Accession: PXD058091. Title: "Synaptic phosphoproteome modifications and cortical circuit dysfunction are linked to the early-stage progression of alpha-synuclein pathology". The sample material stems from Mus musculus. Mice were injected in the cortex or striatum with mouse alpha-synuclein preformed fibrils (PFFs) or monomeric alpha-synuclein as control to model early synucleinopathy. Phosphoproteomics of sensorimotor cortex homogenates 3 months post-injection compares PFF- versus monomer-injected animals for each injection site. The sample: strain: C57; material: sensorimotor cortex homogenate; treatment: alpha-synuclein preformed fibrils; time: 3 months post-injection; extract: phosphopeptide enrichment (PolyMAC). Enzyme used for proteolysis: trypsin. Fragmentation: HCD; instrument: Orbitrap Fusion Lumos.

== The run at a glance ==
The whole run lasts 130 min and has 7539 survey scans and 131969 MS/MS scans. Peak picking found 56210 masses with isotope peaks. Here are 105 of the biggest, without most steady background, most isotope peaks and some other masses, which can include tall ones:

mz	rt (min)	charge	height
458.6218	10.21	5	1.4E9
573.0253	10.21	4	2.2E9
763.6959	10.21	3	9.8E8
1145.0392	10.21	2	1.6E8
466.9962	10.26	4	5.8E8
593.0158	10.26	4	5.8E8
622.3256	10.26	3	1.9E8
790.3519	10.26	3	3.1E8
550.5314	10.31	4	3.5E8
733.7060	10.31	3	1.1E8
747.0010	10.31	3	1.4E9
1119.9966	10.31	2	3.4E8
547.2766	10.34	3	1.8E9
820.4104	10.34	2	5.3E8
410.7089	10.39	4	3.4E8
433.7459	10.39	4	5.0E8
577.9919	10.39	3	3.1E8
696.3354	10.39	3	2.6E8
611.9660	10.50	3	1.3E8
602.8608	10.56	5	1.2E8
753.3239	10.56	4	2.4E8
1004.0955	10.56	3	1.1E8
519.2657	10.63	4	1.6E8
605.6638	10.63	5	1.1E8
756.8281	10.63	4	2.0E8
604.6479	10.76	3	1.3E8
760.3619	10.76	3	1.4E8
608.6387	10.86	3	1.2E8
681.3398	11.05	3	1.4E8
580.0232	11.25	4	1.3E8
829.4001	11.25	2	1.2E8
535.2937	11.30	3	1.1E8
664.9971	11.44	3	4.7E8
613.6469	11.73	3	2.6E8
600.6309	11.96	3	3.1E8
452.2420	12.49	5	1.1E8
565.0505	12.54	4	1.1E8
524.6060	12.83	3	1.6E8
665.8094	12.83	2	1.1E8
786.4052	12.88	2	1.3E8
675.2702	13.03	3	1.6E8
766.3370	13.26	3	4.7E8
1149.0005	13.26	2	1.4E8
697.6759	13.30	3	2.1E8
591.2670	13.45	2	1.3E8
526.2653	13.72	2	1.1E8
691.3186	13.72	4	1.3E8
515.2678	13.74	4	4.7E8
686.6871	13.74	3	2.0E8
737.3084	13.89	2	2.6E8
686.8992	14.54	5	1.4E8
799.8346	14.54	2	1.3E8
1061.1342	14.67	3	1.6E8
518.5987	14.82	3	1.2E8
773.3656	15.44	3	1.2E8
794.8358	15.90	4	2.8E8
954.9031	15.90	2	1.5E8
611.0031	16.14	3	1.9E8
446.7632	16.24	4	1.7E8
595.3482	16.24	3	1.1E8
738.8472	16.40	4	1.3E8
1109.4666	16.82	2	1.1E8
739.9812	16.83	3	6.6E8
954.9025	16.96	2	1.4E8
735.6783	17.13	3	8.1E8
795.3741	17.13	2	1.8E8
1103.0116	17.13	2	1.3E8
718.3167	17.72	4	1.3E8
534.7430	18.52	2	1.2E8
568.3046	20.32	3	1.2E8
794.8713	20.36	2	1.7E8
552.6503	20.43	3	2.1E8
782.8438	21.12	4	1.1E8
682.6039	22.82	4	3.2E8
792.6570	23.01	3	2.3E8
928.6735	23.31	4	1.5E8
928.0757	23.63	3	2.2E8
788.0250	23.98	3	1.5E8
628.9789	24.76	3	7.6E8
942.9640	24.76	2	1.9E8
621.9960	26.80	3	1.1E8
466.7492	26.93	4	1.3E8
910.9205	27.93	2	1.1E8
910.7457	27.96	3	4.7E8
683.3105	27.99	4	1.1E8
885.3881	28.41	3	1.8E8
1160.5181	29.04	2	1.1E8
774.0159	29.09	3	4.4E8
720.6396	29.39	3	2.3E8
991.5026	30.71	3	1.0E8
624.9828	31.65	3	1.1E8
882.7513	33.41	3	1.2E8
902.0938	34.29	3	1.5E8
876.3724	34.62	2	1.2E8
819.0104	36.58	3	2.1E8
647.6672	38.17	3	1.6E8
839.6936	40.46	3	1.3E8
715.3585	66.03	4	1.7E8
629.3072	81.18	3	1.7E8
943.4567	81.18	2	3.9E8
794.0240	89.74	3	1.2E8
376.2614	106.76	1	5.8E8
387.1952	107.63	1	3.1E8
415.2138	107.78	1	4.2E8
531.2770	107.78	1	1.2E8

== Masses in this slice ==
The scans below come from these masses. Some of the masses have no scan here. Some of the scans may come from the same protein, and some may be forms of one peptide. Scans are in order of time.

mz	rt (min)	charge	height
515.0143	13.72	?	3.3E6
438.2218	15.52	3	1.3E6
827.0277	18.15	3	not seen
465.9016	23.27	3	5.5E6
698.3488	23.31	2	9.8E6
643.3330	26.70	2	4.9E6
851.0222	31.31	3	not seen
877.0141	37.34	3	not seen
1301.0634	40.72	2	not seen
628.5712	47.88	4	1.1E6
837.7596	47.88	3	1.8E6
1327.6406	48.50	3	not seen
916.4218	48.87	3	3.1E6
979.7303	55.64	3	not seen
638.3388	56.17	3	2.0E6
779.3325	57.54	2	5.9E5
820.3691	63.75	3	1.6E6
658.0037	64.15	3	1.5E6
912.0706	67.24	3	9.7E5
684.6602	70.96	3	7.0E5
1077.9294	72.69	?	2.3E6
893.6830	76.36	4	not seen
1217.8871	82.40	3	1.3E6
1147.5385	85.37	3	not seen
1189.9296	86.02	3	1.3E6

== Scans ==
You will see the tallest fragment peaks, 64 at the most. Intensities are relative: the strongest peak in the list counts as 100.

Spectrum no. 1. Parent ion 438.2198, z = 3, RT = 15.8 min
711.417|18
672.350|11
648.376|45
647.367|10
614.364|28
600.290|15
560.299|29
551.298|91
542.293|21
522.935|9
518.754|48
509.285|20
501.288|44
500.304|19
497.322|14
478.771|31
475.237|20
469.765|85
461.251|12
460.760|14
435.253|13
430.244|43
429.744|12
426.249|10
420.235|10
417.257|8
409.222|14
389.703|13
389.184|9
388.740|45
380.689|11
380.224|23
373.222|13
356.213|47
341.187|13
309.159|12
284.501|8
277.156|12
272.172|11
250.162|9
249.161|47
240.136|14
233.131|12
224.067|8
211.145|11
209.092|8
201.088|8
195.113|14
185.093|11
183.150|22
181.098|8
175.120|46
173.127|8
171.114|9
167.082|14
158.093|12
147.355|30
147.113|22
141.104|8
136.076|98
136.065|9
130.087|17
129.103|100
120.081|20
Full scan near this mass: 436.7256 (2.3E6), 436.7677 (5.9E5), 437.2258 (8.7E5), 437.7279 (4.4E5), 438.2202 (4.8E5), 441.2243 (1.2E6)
Top hit: no confident match

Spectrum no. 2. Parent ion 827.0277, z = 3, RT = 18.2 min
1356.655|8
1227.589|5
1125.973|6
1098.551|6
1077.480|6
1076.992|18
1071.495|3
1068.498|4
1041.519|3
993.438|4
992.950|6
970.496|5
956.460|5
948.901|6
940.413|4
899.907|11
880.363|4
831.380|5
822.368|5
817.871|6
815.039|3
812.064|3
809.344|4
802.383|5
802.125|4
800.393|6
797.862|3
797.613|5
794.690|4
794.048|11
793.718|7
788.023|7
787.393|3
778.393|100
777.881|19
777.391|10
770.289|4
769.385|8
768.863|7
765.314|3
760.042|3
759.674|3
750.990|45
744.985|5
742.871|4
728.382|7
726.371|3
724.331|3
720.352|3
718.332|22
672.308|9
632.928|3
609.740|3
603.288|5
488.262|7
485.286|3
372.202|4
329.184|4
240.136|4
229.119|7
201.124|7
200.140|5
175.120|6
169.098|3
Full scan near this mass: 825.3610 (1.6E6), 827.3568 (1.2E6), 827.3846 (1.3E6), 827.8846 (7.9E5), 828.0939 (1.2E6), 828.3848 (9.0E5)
Top hit: VEPAWHDQDETSSVKS(+79.97)DGAGGAR
Confidence in the match: probable
Source protein: La-related protein 1 (Larp1, Q6ZQ58)
Fragment assignments: 175.120 -> y1, 488.262 -> y6, 603.288 -> y7, 770.289 -> y8, 880.363 -> y17++, 948.901 -> y18++, 1125.973 -> y21++, 750.990 -> y21+++, 229.119 -> b2, 720.352 -> b6, 672.308 -> y8-H3PO4, 800.393 -> y9-H3PO4, 831.380 -> y17-H3PO4++, 899.907 -> y18-H3PO4++, 992.950 -> y19-H3PO4++, 1076.992 -> y21-H3PO4++, 201.124 -> a2

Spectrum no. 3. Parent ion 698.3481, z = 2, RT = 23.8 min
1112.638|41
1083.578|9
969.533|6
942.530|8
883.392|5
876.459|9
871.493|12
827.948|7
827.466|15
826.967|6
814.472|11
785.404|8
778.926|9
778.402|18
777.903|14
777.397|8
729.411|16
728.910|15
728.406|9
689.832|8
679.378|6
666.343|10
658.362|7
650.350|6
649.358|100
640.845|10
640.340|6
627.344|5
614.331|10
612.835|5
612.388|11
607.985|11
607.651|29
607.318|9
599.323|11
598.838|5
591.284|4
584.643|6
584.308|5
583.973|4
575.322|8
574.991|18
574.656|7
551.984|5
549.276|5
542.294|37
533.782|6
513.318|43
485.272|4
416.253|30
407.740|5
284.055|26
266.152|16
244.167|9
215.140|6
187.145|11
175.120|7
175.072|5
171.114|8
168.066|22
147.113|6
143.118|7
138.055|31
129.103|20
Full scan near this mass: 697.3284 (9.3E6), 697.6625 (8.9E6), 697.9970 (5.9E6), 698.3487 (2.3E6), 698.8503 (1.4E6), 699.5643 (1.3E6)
Top hit: TLNS(+79.97)C(+57.02)KVPQIR
Confidence in the match: confident
Source protein: Ras-specific guanine nucleotide-releasing factor 2 (Rasgrf2, P70392)
Fragment assignments: 175.120 -> y1, 513.318 -> y4, 612.388 -> y5, 591.284 -> y9++, 215.140 -> b2, 883.392 -> b7, 969.533 -> y8-H3PO4, 485.272 -> y8-H3PO4++, 1083.578 -> y9-H3PO4, 542.294 -> y9-H3PO4++, 598.838 -> y10-H3PO4++, 785.404 -> b7-H3PO4, 187.145 -> a2, 649.358 -> parent-H3PO4++, 689.832 -> parent-NH3++

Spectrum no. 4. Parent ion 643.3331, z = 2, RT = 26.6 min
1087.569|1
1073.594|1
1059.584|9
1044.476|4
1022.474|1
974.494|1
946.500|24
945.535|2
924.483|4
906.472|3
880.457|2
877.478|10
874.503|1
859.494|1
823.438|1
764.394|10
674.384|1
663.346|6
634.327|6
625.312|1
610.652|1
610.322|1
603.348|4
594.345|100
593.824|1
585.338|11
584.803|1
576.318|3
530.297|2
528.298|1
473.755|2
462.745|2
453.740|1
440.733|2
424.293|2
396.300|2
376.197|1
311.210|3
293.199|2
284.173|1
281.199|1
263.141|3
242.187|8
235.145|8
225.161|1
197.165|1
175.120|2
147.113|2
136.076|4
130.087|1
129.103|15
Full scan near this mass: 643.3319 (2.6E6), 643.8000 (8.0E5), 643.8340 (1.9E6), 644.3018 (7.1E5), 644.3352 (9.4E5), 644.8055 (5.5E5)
Top hit: KLS(+79.97)LTSSLNSR
Confidence in the match: confident
Source protein: Ras-specific guanine nucleotide-releasing factor 2 (Rasgrf2, P70392)
Fragment assignments: 175.120 -> y1, 376.197 -> y3, 576.318 -> y5, 663.346 -> y6, 764.394 -> y7, 877.478 -> y8, 1044.476 -> y9, 242.187 -> b2, 946.500 -> y9-H3PO4, 473.755 -> y9-H3PO4++, 1059.584 -> y10-H3PO4, 530.297 -> y10-H3PO4++, 225.161 -> b2-NH3, 311.210 -> b3-H3PO4, 424.293 -> b4-H3PO4, 594.345 -> parent-H3PO4++, 634.327 -> parent-H2O++

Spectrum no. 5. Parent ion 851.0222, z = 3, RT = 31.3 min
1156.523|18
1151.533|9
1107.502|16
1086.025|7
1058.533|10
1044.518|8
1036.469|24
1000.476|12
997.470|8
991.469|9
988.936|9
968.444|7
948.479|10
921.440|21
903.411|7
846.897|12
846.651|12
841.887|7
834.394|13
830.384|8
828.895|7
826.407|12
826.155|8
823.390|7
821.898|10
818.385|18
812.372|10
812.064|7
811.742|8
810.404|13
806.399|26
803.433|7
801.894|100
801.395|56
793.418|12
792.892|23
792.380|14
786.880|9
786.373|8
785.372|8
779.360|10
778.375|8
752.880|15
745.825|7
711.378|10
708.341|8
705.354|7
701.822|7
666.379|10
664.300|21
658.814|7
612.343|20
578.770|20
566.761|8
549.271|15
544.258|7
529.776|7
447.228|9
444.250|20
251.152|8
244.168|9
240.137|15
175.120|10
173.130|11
Top hit: T(+79.97)C(+57.02)EGRLSVDSQEADSGLDSGTER picked at isotope +2
Confidence in the match: possible
Alternatives: TC(+57.02)EGRLS(+79.97)VDSQEADSGLDSGTER picked at isotope +2 [unlikely]; TC(+57.02)EGRLS(+79.97)VDSQ(+0.98)EADSGLDSGTER picked at isotope +1 [unlikely]
Source protein: Rho guanine nucleotide exchange factor 11 (Arhgef11, Q68FM7)
Fragment assignments for the leading candidate: 175.120 -> y1, 549.271 -> y5, 664.300 -> y6, 921.440 -> y9, 1036.469 -> y10, 1107.502 -> y11, 786.373 -> b7-H3PO4, 1000.476 -> b9-H3PO4, 544.258 -> b10-H3PO4++

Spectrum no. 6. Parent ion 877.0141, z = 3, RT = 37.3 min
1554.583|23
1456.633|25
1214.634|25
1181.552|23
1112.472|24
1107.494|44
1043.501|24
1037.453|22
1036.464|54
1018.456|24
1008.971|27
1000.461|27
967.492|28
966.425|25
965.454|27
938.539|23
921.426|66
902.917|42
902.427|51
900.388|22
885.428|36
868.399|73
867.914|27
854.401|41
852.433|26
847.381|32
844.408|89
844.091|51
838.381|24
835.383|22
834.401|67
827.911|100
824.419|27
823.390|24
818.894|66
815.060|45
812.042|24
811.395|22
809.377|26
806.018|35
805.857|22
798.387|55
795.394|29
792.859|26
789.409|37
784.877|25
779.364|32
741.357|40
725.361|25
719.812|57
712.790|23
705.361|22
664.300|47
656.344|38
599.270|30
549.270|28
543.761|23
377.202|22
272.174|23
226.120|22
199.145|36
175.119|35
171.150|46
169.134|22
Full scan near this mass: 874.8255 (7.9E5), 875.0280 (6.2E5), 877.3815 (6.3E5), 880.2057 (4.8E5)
Top hit: T(+79.97)C(+57.02)EGRLSVDS(+79.97)QEADSGLDSGTER
Confidence in the match: likely
Alternatives: TC(+57.02)EGRLS(+79.97)VDS(+79.97)QEADSGLDSGTER [unlikely]
The doubt is over which residue is modified.
Source protein: Rho guanine nucleotide exchange factor 11 (Arhgef11, Q68FM7)
Fragment assignments for the leading candidate: 175.119 -> y1, 549.270 -> y5, 664.300 -> y6, 834.401 -> y8, 921.426 -> y9, 1036.464 -> y10, 1107.494 -> y11, 1018.456 -> y10-H2O, 885.428 -> b8-H3PO4, 1000.461 -> b9-H3PO4, 712.790 -> b12-H3PO4++

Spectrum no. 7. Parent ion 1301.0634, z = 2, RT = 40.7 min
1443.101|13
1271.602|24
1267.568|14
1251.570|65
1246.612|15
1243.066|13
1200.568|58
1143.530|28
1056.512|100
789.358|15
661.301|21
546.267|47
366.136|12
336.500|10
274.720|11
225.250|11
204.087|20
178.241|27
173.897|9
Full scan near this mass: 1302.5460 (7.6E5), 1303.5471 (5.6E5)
Top hit: not identified

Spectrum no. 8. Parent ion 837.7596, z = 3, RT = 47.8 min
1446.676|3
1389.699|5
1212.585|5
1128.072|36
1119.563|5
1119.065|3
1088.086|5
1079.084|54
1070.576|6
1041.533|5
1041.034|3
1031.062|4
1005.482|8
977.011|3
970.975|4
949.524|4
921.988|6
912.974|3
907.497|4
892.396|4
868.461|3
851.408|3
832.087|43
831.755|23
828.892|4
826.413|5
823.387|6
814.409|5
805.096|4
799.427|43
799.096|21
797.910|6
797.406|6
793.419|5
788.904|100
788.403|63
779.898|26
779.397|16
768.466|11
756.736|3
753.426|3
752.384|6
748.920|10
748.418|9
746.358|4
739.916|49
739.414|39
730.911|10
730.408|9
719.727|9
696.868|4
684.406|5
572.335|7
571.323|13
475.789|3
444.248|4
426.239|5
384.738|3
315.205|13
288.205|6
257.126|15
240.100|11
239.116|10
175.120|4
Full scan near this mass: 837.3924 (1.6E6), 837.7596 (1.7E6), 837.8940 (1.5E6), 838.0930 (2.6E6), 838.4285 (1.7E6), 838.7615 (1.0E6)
Top hit: QQPYQMRPSLYALS(+79.97)PVKEPAK
Confidence in the match: probable
Source protein: Synaptopodin (Synpo, Q8CC35)
Fragment assignments: 315.205 -> y3, 444.248 -> y4, 572.335 -> y5, 768.466 -> y7, 384.738 -> y7++, 868.461 -> y15++, 1128.072 -> y19++, 752.384 -> y19+++, 257.126 -> b2, 788.904 -> b13++, 426.239 -> y4-H2O, 475.789 -> y9-H3PO4++, 1079.084 -> y19-H3PO4++, 1119.065 -> y19-H2O++, 239.116 -> b2-H2O, 240.100 -> b2-NH3, 1212.585 -> b10-NH3, 1446.676 -> b12-NH3, 779.898 -> b13-H2O++, 805.096 -> parent-H3PO4+++, 831.755 -> parent-H2O+++, 832.087 -> parent-NH3+++, 1119.563 -> y19-H2O++ iso1

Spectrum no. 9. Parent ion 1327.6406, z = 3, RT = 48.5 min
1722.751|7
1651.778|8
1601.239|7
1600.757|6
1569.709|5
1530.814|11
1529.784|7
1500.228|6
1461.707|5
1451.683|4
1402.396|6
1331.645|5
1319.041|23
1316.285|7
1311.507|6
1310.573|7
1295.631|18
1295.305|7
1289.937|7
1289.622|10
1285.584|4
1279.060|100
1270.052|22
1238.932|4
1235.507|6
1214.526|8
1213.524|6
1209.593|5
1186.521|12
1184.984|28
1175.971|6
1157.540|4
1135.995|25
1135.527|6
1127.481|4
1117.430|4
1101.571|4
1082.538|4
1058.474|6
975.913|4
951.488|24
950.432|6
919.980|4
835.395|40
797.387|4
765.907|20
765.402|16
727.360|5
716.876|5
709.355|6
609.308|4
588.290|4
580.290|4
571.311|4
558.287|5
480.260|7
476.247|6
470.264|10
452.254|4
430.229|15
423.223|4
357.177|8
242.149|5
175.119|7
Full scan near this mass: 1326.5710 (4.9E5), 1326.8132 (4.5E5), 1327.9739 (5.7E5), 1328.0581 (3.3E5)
Top hit: IGALDLTNSSSSSSPTTTTHSPAAS(+79.97)PPPHTAVLESAPADK
Confidence in the match: unlikely
Alternatives: IGALDLTNSSSSSSPTTTTHS(+79.97)PAASPPPHTAVLESAPADK [unlikely]; IGALDLTNSSSSSS(+79.97)PTTTTHSPAASPPPHTAVLESAPADK [unlikely]
The doubt is over which residue is modified.
Source protein: Ras-specific guanine nucleotide-releasing factor 2 (Rasgrf2, P70392), if the peptide is right
Fragment assignments for the leading candidate: 430.229 -> y4, 588.290 -> y6, 1101.571 -> y11, 716.876 -> y14++, 1529.784 -> y15, 765.402 -> y15++, 1461.707 -> y29++, 1289.937 -> y39+++, 242.149 -> b3, 470.264 -> b5, 452.254 -> b5-H2O, 765.907 -> y15++ iso1

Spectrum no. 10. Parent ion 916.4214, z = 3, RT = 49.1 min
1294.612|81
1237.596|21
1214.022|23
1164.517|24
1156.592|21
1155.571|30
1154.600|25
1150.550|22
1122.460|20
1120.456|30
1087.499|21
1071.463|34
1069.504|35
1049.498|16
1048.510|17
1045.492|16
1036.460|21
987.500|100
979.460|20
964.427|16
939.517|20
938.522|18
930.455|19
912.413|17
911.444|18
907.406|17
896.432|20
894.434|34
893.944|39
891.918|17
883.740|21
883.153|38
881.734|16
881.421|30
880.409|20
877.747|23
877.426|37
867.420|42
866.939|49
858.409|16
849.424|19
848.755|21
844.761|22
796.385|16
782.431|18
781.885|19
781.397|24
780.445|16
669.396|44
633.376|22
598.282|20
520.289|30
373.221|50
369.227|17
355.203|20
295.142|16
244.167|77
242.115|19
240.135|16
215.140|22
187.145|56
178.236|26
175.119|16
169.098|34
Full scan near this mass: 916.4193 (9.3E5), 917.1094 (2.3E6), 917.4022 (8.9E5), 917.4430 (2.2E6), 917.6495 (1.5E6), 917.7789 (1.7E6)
Top hit: TASISSS(+79.97)PSEGTPAVGSYGC(+57.02)TPQSLPK picked at isotope +1
Confidence in the match: unlikely
Alternatives: TAS(+79.97)ISSSPSEGTPAVGSYGC(+57.02)TPQSLPK picked at isotope +1 [unlikely]; T(+79.97)ASISSSPSEGTPAVGSYGC(+57.02)TPQSLPK picked at isotope +1 [unlikely]; TASISS(+79.97)SPSEGTPAVGSYGC(+57.02)TPQSLPK picked at isotope +1 [unlikely]
The doubt is over which residue is modified.
Source protein: La-related protein 1 (Larp1, Q6ZQ58), if the peptide is right
Fragment assignments for the leading candidate: 244.167 -> y2, 669.396 -> y6, 987.500 -> y9, 1150.550 -> y10, 1237.596 -> y11, 1294.612 -> y12, 781.397 -> y15++, 242.115 -> b3-H2O, 355.203 -> b4-H2O, 1087.499 -> b12-H3PO4

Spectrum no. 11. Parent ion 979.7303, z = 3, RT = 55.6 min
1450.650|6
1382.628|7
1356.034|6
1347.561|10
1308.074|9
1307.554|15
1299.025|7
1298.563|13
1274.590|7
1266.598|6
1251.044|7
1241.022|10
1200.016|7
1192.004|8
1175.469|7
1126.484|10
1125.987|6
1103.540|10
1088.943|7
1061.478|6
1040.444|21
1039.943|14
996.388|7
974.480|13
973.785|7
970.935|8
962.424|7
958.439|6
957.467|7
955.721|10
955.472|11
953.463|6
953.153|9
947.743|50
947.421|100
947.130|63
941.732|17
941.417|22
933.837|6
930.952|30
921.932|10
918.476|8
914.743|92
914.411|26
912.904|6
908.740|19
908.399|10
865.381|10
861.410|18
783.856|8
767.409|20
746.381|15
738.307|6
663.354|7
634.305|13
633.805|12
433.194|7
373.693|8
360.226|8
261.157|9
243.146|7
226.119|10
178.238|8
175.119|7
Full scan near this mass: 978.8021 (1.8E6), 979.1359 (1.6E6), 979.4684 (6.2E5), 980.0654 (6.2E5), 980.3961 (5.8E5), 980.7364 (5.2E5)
Top hit: KNTFTAWS(+79.97)EEDS(+79.97)DYEIDDRDVNK
Confidence in the match: probable
Source protein: La-related protein 1 (Larp1, Q6ZQ58)
Fragment assignments: 261.157 -> y2, 360.226 -> y3, 746.381 -> y6, 373.693 -> y6++, 861.410 -> y7, 974.480 -> y8, 1103.540 -> y9, 1266.598 -> y10, 633.805 -> y10++, 243.146 -> b2, 663.354 -> b6, 957.467 -> y8-NH3, 1450.650 -> y12-H3PO4, 1299.025 -> y21-H3PO4++, 1356.034 -> y22-H3PO4++, 226.119 -> b2-NH3, 634.305 -> y10++ iso1

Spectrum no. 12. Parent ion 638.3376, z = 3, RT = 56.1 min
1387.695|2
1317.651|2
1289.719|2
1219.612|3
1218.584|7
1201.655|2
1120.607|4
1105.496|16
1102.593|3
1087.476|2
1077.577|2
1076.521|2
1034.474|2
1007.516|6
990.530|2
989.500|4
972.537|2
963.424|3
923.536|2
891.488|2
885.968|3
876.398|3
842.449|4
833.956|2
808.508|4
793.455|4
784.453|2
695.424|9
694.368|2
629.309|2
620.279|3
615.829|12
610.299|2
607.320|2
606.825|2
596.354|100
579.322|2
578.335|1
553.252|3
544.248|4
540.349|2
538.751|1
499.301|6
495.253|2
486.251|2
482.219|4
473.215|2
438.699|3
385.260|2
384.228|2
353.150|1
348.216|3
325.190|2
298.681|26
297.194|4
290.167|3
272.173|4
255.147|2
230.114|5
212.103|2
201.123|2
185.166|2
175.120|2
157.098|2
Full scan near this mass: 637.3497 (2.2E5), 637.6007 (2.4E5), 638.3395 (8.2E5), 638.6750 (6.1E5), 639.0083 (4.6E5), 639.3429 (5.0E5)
Top hit: AASPAKPSS(+79.97)LDLVPNLPR
Confidence in the match: possible
Alternatives: AASPAKPS(+79.97)SLDLVPNLPR [possible]
The doubt is over which residue is modified.
Source protein: Synaptopodin (Synpo, Q8CC35)
Fragment assignments for the leading candidate: 175.120 -> y1, 272.173 -> y2, 385.260 -> y3, 499.301 -> y4, 596.354 -> y5, 298.681 -> y5++, 695.424 -> y6, 348.216 -> y6++, 808.508 -> y7, 923.536 -> y8, 1387.695 -> y12, 842.449 -> y15++, 885.968 -> y16++, 230.114 -> b3, 1105.496 -> b11, 553.252 -> b11++, 1218.584 -> b12, 1317.651 -> b13, 255.147 -> y2-NH3, 290.167 -> y5-NH3++, 1289.719 -> y12-H3PO4, 793.455 -> y15-H3PO4++, 212.103 -> b3-H2O, 1007.516 -> b11-H3PO4, 544.248 -> b11-H2O++, 1120.607 -> b12-H3PO4, 297.194 -> PAK internal, 325.190 -> PNL internal, 384.228 -> SPAK internal

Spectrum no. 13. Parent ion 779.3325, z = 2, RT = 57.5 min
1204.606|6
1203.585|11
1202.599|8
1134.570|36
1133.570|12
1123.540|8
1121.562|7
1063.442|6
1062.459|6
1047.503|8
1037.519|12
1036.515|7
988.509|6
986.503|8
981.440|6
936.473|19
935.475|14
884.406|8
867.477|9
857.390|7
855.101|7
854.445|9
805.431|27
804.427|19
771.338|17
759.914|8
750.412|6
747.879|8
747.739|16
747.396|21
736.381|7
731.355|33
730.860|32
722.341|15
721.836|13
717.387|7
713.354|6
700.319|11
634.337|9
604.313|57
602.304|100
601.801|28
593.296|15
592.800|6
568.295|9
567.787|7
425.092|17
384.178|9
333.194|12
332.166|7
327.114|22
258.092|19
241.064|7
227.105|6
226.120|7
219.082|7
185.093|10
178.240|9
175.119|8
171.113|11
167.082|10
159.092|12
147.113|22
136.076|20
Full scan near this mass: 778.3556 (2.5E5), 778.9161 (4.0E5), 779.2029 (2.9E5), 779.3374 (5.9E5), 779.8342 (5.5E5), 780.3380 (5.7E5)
Top hit: C(+57.02)PS(+79.97)PTMSLPSSWK
Confidence in the match: confident
Source protein: Synaptopodin (Synpo, Q8CC35)
Fragment assignments: 147.113 -> y1, 333.194 -> y2, 604.313 -> y5, 717.387 -> y6, 804.427 -> y7, 935.475 -> y8, 1036.515 -> y9, 1133.570 -> y10, 258.092 -> b2, 425.092 -> b3, 1202.599 -> y11-H3PO4, 601.801 -> y11-H3PO4++, 327.114 -> b3-H3PO4, 332.166 -> MSL internal, 159.092 -> immonium W

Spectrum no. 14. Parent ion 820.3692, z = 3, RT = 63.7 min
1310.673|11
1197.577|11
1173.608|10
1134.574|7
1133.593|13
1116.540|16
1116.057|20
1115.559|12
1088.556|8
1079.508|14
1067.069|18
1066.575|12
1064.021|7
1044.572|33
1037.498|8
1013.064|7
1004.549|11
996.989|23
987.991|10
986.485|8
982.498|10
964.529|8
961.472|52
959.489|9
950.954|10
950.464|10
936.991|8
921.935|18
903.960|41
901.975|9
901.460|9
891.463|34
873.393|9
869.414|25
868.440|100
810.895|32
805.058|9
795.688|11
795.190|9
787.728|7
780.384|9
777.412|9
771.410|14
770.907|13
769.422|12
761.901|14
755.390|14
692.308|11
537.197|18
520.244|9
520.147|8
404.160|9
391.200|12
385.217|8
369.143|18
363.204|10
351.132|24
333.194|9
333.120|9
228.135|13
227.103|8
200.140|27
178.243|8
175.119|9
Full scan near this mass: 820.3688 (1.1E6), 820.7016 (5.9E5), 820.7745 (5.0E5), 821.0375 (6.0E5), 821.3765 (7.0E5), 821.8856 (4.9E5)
Top hit: (-17.03)-QS(+79.97)STADAPEAQHEPGITITEWK
Confidence in the match: possible
Alternatives: (-17.03)-QSS(+79.97)TADAPEAQHEPGITITEWK [unlikely]; (-17.03)-QSST(+79.97)ADAPEAQHEPGITITEWK [unlikely]
The doubt is over which residue is modified.
Source protein: Phosphorylase b kinase regulatory subunit beta (Phkb, Q7TSH2)
Fragment assignments for the leading candidate: 333.194 -> y2, 777.412 -> y6, 1044.572 -> y9, 1173.608 -> y10, 1310.673 -> y11, 755.390 -> y13++, 868.440 -> y15++, 903.960 -> y16++, 961.472 -> y17++, 996.989 -> y18++, 810.895 -> y14-H2O++, 987.991 -> y18-H2O++, 369.143 -> b4-H3PO4, 520.147 -> b5-H2O

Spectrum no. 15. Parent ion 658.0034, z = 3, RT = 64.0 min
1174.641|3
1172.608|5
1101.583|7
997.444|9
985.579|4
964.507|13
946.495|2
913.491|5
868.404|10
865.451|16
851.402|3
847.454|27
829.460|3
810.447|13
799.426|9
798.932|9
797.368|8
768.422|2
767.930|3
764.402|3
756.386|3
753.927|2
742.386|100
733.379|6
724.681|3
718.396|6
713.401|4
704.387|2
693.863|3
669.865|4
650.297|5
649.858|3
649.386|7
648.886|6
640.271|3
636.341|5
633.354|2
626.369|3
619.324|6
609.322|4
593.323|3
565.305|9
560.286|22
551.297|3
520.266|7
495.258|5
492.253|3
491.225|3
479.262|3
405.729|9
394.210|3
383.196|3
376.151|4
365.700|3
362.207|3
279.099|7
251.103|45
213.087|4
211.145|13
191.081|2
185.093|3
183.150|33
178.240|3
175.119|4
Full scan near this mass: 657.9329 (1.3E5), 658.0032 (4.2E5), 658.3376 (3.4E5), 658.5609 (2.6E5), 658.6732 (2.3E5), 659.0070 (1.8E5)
Top hit: DYPLPDVAHVTMLSASQK
Confidence in the match: confident
Source protein: Cytochrome c oxidase subunit 4 isoform 1, mitochondrial (Cox4i1, P19783)
Fragment assignments: 362.207 -> y3, 520.266 -> y5, 633.354 -> y6, 764.402 -> y7, 865.451 -> y8, 964.507 -> y9, 1101.583 -> y10, 551.297 -> y10++, 1172.608 -> y11, 636.341 -> y12++, 693.863 -> y13++, 742.386 -> y14++, 798.932 -> y15++, 847.454 -> y16++, 565.305 -> y16+++, 279.099 -> b2, 376.151 -> b3, 946.495 -> y9-H2O, 733.379 -> y14-H2O++, 251.103 -> a2, 183.150 -> PL-CO internal, 185.093 -> PD-CO internal, 211.145 -> PL internal, 213.087 -> PD internal, 383.196 -> PDVA internal, 619.324 -> PDVAHV internal

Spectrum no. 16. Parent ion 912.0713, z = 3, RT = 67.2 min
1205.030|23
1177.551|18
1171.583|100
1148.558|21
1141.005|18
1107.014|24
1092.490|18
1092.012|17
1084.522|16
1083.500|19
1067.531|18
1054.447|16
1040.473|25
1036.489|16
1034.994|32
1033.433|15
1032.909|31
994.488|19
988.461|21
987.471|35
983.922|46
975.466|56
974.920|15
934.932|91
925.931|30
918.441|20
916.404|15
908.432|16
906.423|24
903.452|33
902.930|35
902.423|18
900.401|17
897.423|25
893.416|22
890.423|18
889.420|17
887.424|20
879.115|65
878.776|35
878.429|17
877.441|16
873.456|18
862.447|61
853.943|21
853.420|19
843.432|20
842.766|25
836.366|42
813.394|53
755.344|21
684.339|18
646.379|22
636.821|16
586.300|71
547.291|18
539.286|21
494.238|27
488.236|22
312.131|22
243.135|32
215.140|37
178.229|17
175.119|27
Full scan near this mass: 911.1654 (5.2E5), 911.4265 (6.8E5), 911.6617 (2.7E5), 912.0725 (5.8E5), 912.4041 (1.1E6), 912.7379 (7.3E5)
Top hit: ELLNSLGGES(+79.97)S(+79.97)GGTTPVGSFHTEAAR
Confidence in the match: possible
Alternatives: ELLNSLGGESS(+79.97)GGT(+79.97)TPVGSFHTEAAR [unlikely]; ELLNSLGGES(+79.97)SGGT(+79.97)TPVGSFHTEAAR [unlikely]; ELLNSLGGESS(+79.97)GGTT(+79.97)PVGSFHTEAAR [unlikely]
The doubt is over which residue is modified.
Source protein: Rho guanine nucleotide exchange factor 11 (Arhgef11, Q68FM7)
Fragment assignments for the leading candidate: 175.119 -> y1, 547.291 -> y5, 684.339 -> y6, 918.441 -> y8, 975.466 -> y9, 488.236 -> y9++, 1171.583 -> y11, 586.300 -> y11++, 636.821 -> y12++, 1032.909 -> y20++, 243.135 -> b2, 813.394 -> y7-H2O, 983.922 -> y20-H3PO4++, 1040.473 -> y21-H3PO4++, 1141.005 -> y23-H3PO4++, 539.286 -> b5-H2O, 215.140 -> a2

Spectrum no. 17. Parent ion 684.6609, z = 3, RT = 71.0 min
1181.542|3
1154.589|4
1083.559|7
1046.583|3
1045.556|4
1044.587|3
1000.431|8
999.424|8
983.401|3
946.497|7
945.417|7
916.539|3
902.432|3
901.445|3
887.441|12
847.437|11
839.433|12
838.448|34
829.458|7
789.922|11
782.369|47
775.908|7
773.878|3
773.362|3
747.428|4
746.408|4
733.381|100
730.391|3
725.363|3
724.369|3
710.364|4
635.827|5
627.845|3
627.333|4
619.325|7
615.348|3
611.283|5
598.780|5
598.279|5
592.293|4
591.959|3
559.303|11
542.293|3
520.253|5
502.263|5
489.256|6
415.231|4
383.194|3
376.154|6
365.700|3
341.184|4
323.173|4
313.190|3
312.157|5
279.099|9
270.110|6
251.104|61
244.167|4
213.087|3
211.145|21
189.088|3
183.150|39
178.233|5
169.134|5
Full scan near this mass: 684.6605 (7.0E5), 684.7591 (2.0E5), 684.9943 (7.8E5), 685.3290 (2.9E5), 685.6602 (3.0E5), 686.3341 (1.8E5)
Relative to scan 15, the neutral mass is about 79.97 Da heavier. The peaks in common include scan 15's b2 and b3. Shifted by that mass, divided by the ion's charge: scan 15's y8 to 945.417, y10 to 1181.542, y14++ to 782.369, y16++ to 887.441, y16+++ to 591.959.
Top hit: DYPLPDVAHVTMLSAS(+79.97)QK
Confidence in the match: likely
Alternatives: DYPLPDVAHVTMLS(+79.97)ASQK [unlikely]
The doubt is over which residue is modified.
Source protein: Cytochrome c oxidase subunit 4 isoform 1, mitochondrial (Cox4i1, P19783)
Fragment assignments for the leading candidate: 945.417 -> y8, 1181.542 -> y10, 782.369 -> y14++, 887.441 -> y16++, 591.959 -> y16+++, 279.099 -> b2, 376.154 -> b3, 415.231 -> y4-H3PO4, 502.263 -> y5-H3PO4, 615.348 -> y6-H3PO4, 847.437 -> y8-H3PO4, 946.497 -> y9-H3PO4, 1083.559 -> y10-H3PO4, 542.293 -> y10-H3PO4++, 627.333 -> y12-H3PO4++, 733.381 -> y14-H3PO4++, 773.362 -> y14-H2O++, 789.922 -> y15-H3PO4++, 838.448 -> y16-H3PO4++, 251.104 -> a2, 183.150 -> PL-CO internal, 211.145 -> PL internal, 213.087 -> PD internal, 312.157 -> PDV internal, 383.194 -> PDVA internal, 520.253 -> PDVAH internal, 619.325 -> PDVAHV internal, 592.293 -> y16+++ iso1

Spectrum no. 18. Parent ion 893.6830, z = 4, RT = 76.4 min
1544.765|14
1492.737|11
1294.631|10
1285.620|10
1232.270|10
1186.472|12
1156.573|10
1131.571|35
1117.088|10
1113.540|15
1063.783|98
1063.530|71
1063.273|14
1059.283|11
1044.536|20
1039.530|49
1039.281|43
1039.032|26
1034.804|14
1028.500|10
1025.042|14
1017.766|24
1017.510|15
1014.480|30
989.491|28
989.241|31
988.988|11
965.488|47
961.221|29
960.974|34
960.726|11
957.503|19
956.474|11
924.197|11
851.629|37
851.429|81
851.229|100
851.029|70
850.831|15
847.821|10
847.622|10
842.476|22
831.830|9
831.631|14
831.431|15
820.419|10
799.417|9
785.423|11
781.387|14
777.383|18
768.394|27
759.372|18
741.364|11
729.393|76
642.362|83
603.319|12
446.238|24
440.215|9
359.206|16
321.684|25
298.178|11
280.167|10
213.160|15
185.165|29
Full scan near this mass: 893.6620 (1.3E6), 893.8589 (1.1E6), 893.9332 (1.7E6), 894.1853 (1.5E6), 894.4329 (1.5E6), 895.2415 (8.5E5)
Top hit: SSPGLYTAPVQDSLQPTAVS(+79.97)PTYSSDISPVSPSR
Confidence in the match: probable
Source protein: Synaptopodin (Synpo, Q8CC35)
Fragment assignments: 359.206 -> y3, 446.238 -> y4, 642.362 -> y6, 321.684 -> y6++, 729.393 -> y7, 842.476 -> y8, 957.503 -> y9, 1044.536 -> y10, 1131.571 -> y11, 1294.631 -> y12, 1492.737 -> y14, 1014.480 -> y19++, 777.383 -> b8, 1544.765 -> b15, 781.387 -> y15-H3PO4++, 965.488 -> y19-H3PO4++, 759.372 -> b8-H2O, 1285.620 -> b13-H2O, 280.167 -> ISP-H2O internal, 298.178 -> ISP internal, 440.215 -> PVQD internal, 603.319 -> PGLYTA internal

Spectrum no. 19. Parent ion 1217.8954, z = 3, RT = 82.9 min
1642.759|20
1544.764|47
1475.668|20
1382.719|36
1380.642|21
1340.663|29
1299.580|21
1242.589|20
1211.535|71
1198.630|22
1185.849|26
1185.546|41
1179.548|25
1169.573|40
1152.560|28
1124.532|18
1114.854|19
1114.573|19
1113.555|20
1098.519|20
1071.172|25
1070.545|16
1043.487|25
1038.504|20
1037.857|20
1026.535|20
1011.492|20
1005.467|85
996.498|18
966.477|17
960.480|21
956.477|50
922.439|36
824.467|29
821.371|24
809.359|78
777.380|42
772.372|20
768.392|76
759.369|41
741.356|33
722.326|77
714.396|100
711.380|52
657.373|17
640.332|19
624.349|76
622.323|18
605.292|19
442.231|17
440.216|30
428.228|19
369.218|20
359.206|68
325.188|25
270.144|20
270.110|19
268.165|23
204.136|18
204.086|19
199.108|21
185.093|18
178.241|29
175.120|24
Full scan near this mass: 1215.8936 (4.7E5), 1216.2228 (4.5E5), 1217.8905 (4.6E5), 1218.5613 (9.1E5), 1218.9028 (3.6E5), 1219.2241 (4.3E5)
Compared with scan 18, the neutral mass is about 79.96 Da heavier. Shared peaks include scan 18's b8, b15 and y3. Moved by the same mass: that scan's y6 to 722.326, y7 to 809.359, y8 to 922.439, y11 to 1211.535.
Top hit: SSPGLYTAPVQDSLQPTAVS(+79.97)PTYSSDISPVS(+79.97)PSR
Confidence in the match: probable
Source protein: Synaptopodin (Synpo, Q8CC35)
Fragment assignments: 175.120 -> y1, 359.206 -> y3, 722.326 -> y6, 809.359 -> y7, 922.439 -> y8, 1211.535 -> y11, 442.231 -> b5, 605.292 -> b6, 777.380 -> b8, 1544.764 -> b15, 428.228 -> y4-H3PO4, 624.349 -> y6-H3PO4, 711.380 -> y7-H3PO4, 824.467 -> y8-H3PO4, 1113.555 -> y11-H3PO4, 821.371 -> y15-H3PO4++, 1005.467 -> y19-H3PO4++, 759.369 -> b8-H2O, 185.093 -> SP internal, 199.108 -> PT internal, 268.165 -> PGL internal, 270.144 -> TAP internal, 325.188 -> PVQ internal, 440.216 -> PVQD internal, 640.332 -> PVQDSL internal

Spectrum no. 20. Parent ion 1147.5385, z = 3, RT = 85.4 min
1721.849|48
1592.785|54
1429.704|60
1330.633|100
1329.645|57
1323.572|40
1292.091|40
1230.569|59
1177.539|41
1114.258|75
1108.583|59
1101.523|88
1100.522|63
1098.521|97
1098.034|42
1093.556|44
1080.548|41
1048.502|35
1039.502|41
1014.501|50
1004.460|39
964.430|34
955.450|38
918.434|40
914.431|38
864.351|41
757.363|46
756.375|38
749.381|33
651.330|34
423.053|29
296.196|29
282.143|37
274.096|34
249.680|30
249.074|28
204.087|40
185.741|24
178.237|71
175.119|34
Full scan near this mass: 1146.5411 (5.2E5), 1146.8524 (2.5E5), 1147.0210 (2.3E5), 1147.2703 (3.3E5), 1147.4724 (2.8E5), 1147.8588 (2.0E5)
Top hit: no reliable match

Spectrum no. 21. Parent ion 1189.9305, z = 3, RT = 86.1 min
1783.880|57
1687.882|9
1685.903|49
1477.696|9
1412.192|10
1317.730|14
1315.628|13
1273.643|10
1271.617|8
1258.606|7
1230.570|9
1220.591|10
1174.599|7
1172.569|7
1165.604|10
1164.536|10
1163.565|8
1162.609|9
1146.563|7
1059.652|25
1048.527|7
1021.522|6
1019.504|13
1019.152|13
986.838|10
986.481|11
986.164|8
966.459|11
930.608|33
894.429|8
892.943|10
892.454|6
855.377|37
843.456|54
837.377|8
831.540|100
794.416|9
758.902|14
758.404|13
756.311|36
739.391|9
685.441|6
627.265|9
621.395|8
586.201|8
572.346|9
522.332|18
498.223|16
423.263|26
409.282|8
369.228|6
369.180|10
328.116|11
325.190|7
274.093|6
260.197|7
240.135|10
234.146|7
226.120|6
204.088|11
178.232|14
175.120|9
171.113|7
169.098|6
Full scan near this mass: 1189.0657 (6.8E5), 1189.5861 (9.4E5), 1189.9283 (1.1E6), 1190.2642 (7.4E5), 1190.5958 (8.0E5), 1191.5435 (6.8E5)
Top hit: (+42.01)-EGYSEEASLLRHLEKVAS(+79.97)EEEEVPLVVYLK
Confidence in the match: likely
Source protein: Synaptopodin (Synpo, Q8CC35), if the peptide is right
Fragment assignments: 260.197 -> y2, 423.263 -> y3, 522.332 -> y4, 621.395 -> y5, 831.540 -> y7, 930.608 -> y8, 1059.652 -> y9, 1317.730 -> y11, 1783.880 -> y15, 892.454 -> y15++, 892.943 -> b15++, 758.404 -> y13-H3PO4++, 1685.903 -> y15-H3PO4, 843.456 -> y15-H3PO4++, 171.113 -> VA internal, 409.282 -> VPLV internal, 572.346 -> PLVVY internal, 758.902 -> y13-H3PO4++ iso1

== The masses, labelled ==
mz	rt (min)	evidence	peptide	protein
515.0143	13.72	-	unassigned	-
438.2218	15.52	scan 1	unassigned	-
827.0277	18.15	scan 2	VEPAWHDQDETSSVKS(+79.97)DGAGGAR	Larp1
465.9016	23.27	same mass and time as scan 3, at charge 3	TLNS(+79.97)C(+57.02)KVPQIR	Rasgrf2
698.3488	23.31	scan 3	TLNS(+79.97)C(+57.02)KVPQIR	Rasgrf2
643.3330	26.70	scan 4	KLS(+79.97)LTSSLNSR	Rasgrf2
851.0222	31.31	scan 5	T(+79.97)C(+57.02)EGRLSVDSQEADSGLDSGTER picked at isotope +2 (modification uncertain)	Arhgef11
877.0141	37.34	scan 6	T(+79.97)C(+57.02)EGRLSVDS(+79.97)QEADSGLDSGTER (site uncertain)	Arhgef11
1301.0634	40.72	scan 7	unassigned	-
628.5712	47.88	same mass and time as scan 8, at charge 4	QQPYQMRPSLYALS(+79.97)PVKEPAK	Synpo
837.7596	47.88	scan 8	QQPYQMRPSLYALS(+79.97)PVKEPAK	Synpo
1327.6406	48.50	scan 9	IGALDLTNSSSSSSPTTTTHSPAAS(+79.97)PPPHTAVLESAPADK (only a guess)	Rasgrf2, if the peptide is right
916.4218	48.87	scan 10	TASISSS(+79.97)PSEGTPAVGSYGC(+57.02)TPQSLPK picked at isotope +1 (only a guess)	Larp1, if the peptide is right
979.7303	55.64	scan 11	KNTFTAWS(+79.97)EEDS(+79.97)DYEIDDRDVNK	Larp1
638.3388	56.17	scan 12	AASPAKPSS(+79.97)LDLVPNLPR (site uncertain)	Synpo
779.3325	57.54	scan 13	C(+57.02)PS(+79.97)PTMSLPSSWK	Synpo
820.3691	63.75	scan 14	(-17.03)-QS(+79.97)STADAPEAQHEPGITITEWK (site uncertain)	Phkb
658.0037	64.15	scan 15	DYPLPDVAHVTMLSASQK	Cox4i1
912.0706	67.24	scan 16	ELLNSLGGES(+79.97)S(+79.97)GGTTPVGSFHTEAAR (site uncertain)	Arhgef11
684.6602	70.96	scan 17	DYPLPDVAHVTMLSAS(+79.97)QK (site uncertain)	Cox4i1
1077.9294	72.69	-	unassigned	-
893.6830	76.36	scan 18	SSPGLYTAPVQDSLQPTAVS(+79.97)PTYSSDISPVSPSR	Synpo
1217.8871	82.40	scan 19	SSPGLYTAPVQDSLQPTAVS(+79.97)PTYSSDISPVS(+79.97)PSR	Synpo
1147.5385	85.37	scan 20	unassigned	-
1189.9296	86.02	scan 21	(+42.01)-EGYSEEASLLRHLEKVAS(+79.97)EEEEVPLVVYLK (uncertain)	Synpo, if the peptide is right

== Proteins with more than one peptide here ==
- Scans 2 and 11: 2 peptides of La-related protein 1 (Larp1, Q6ZQ58). These scans cover residues 287-309 and 597-619 of its 1072 residues. Scan 10 may belong here too.
- Scans 3 and 4: 2 peptides of Ras-specific guanine nucleotide-releasing factor 2 (Rasgrf2, P70392). These scans cover residues 630-640 and 743-753 of its 1189 residues. Scan 9 may belong here too.
- Scans 5, 6 and 16: 2 peptides of Rho guanine nucleotide exchange factor 11 (Arhgef11, Q68FM7). These scans cover residues 247-269 and 1478-1503 of its 1552 residues.
- Scans 8, 12, 13, 18 and 19: 4 peptides of Synaptopodin (Synpo, Q8CC35). These scans cover residues 738-750, 792-812, 831-848 and 863-896 of its 929 residues. Scan 21 may belong here too.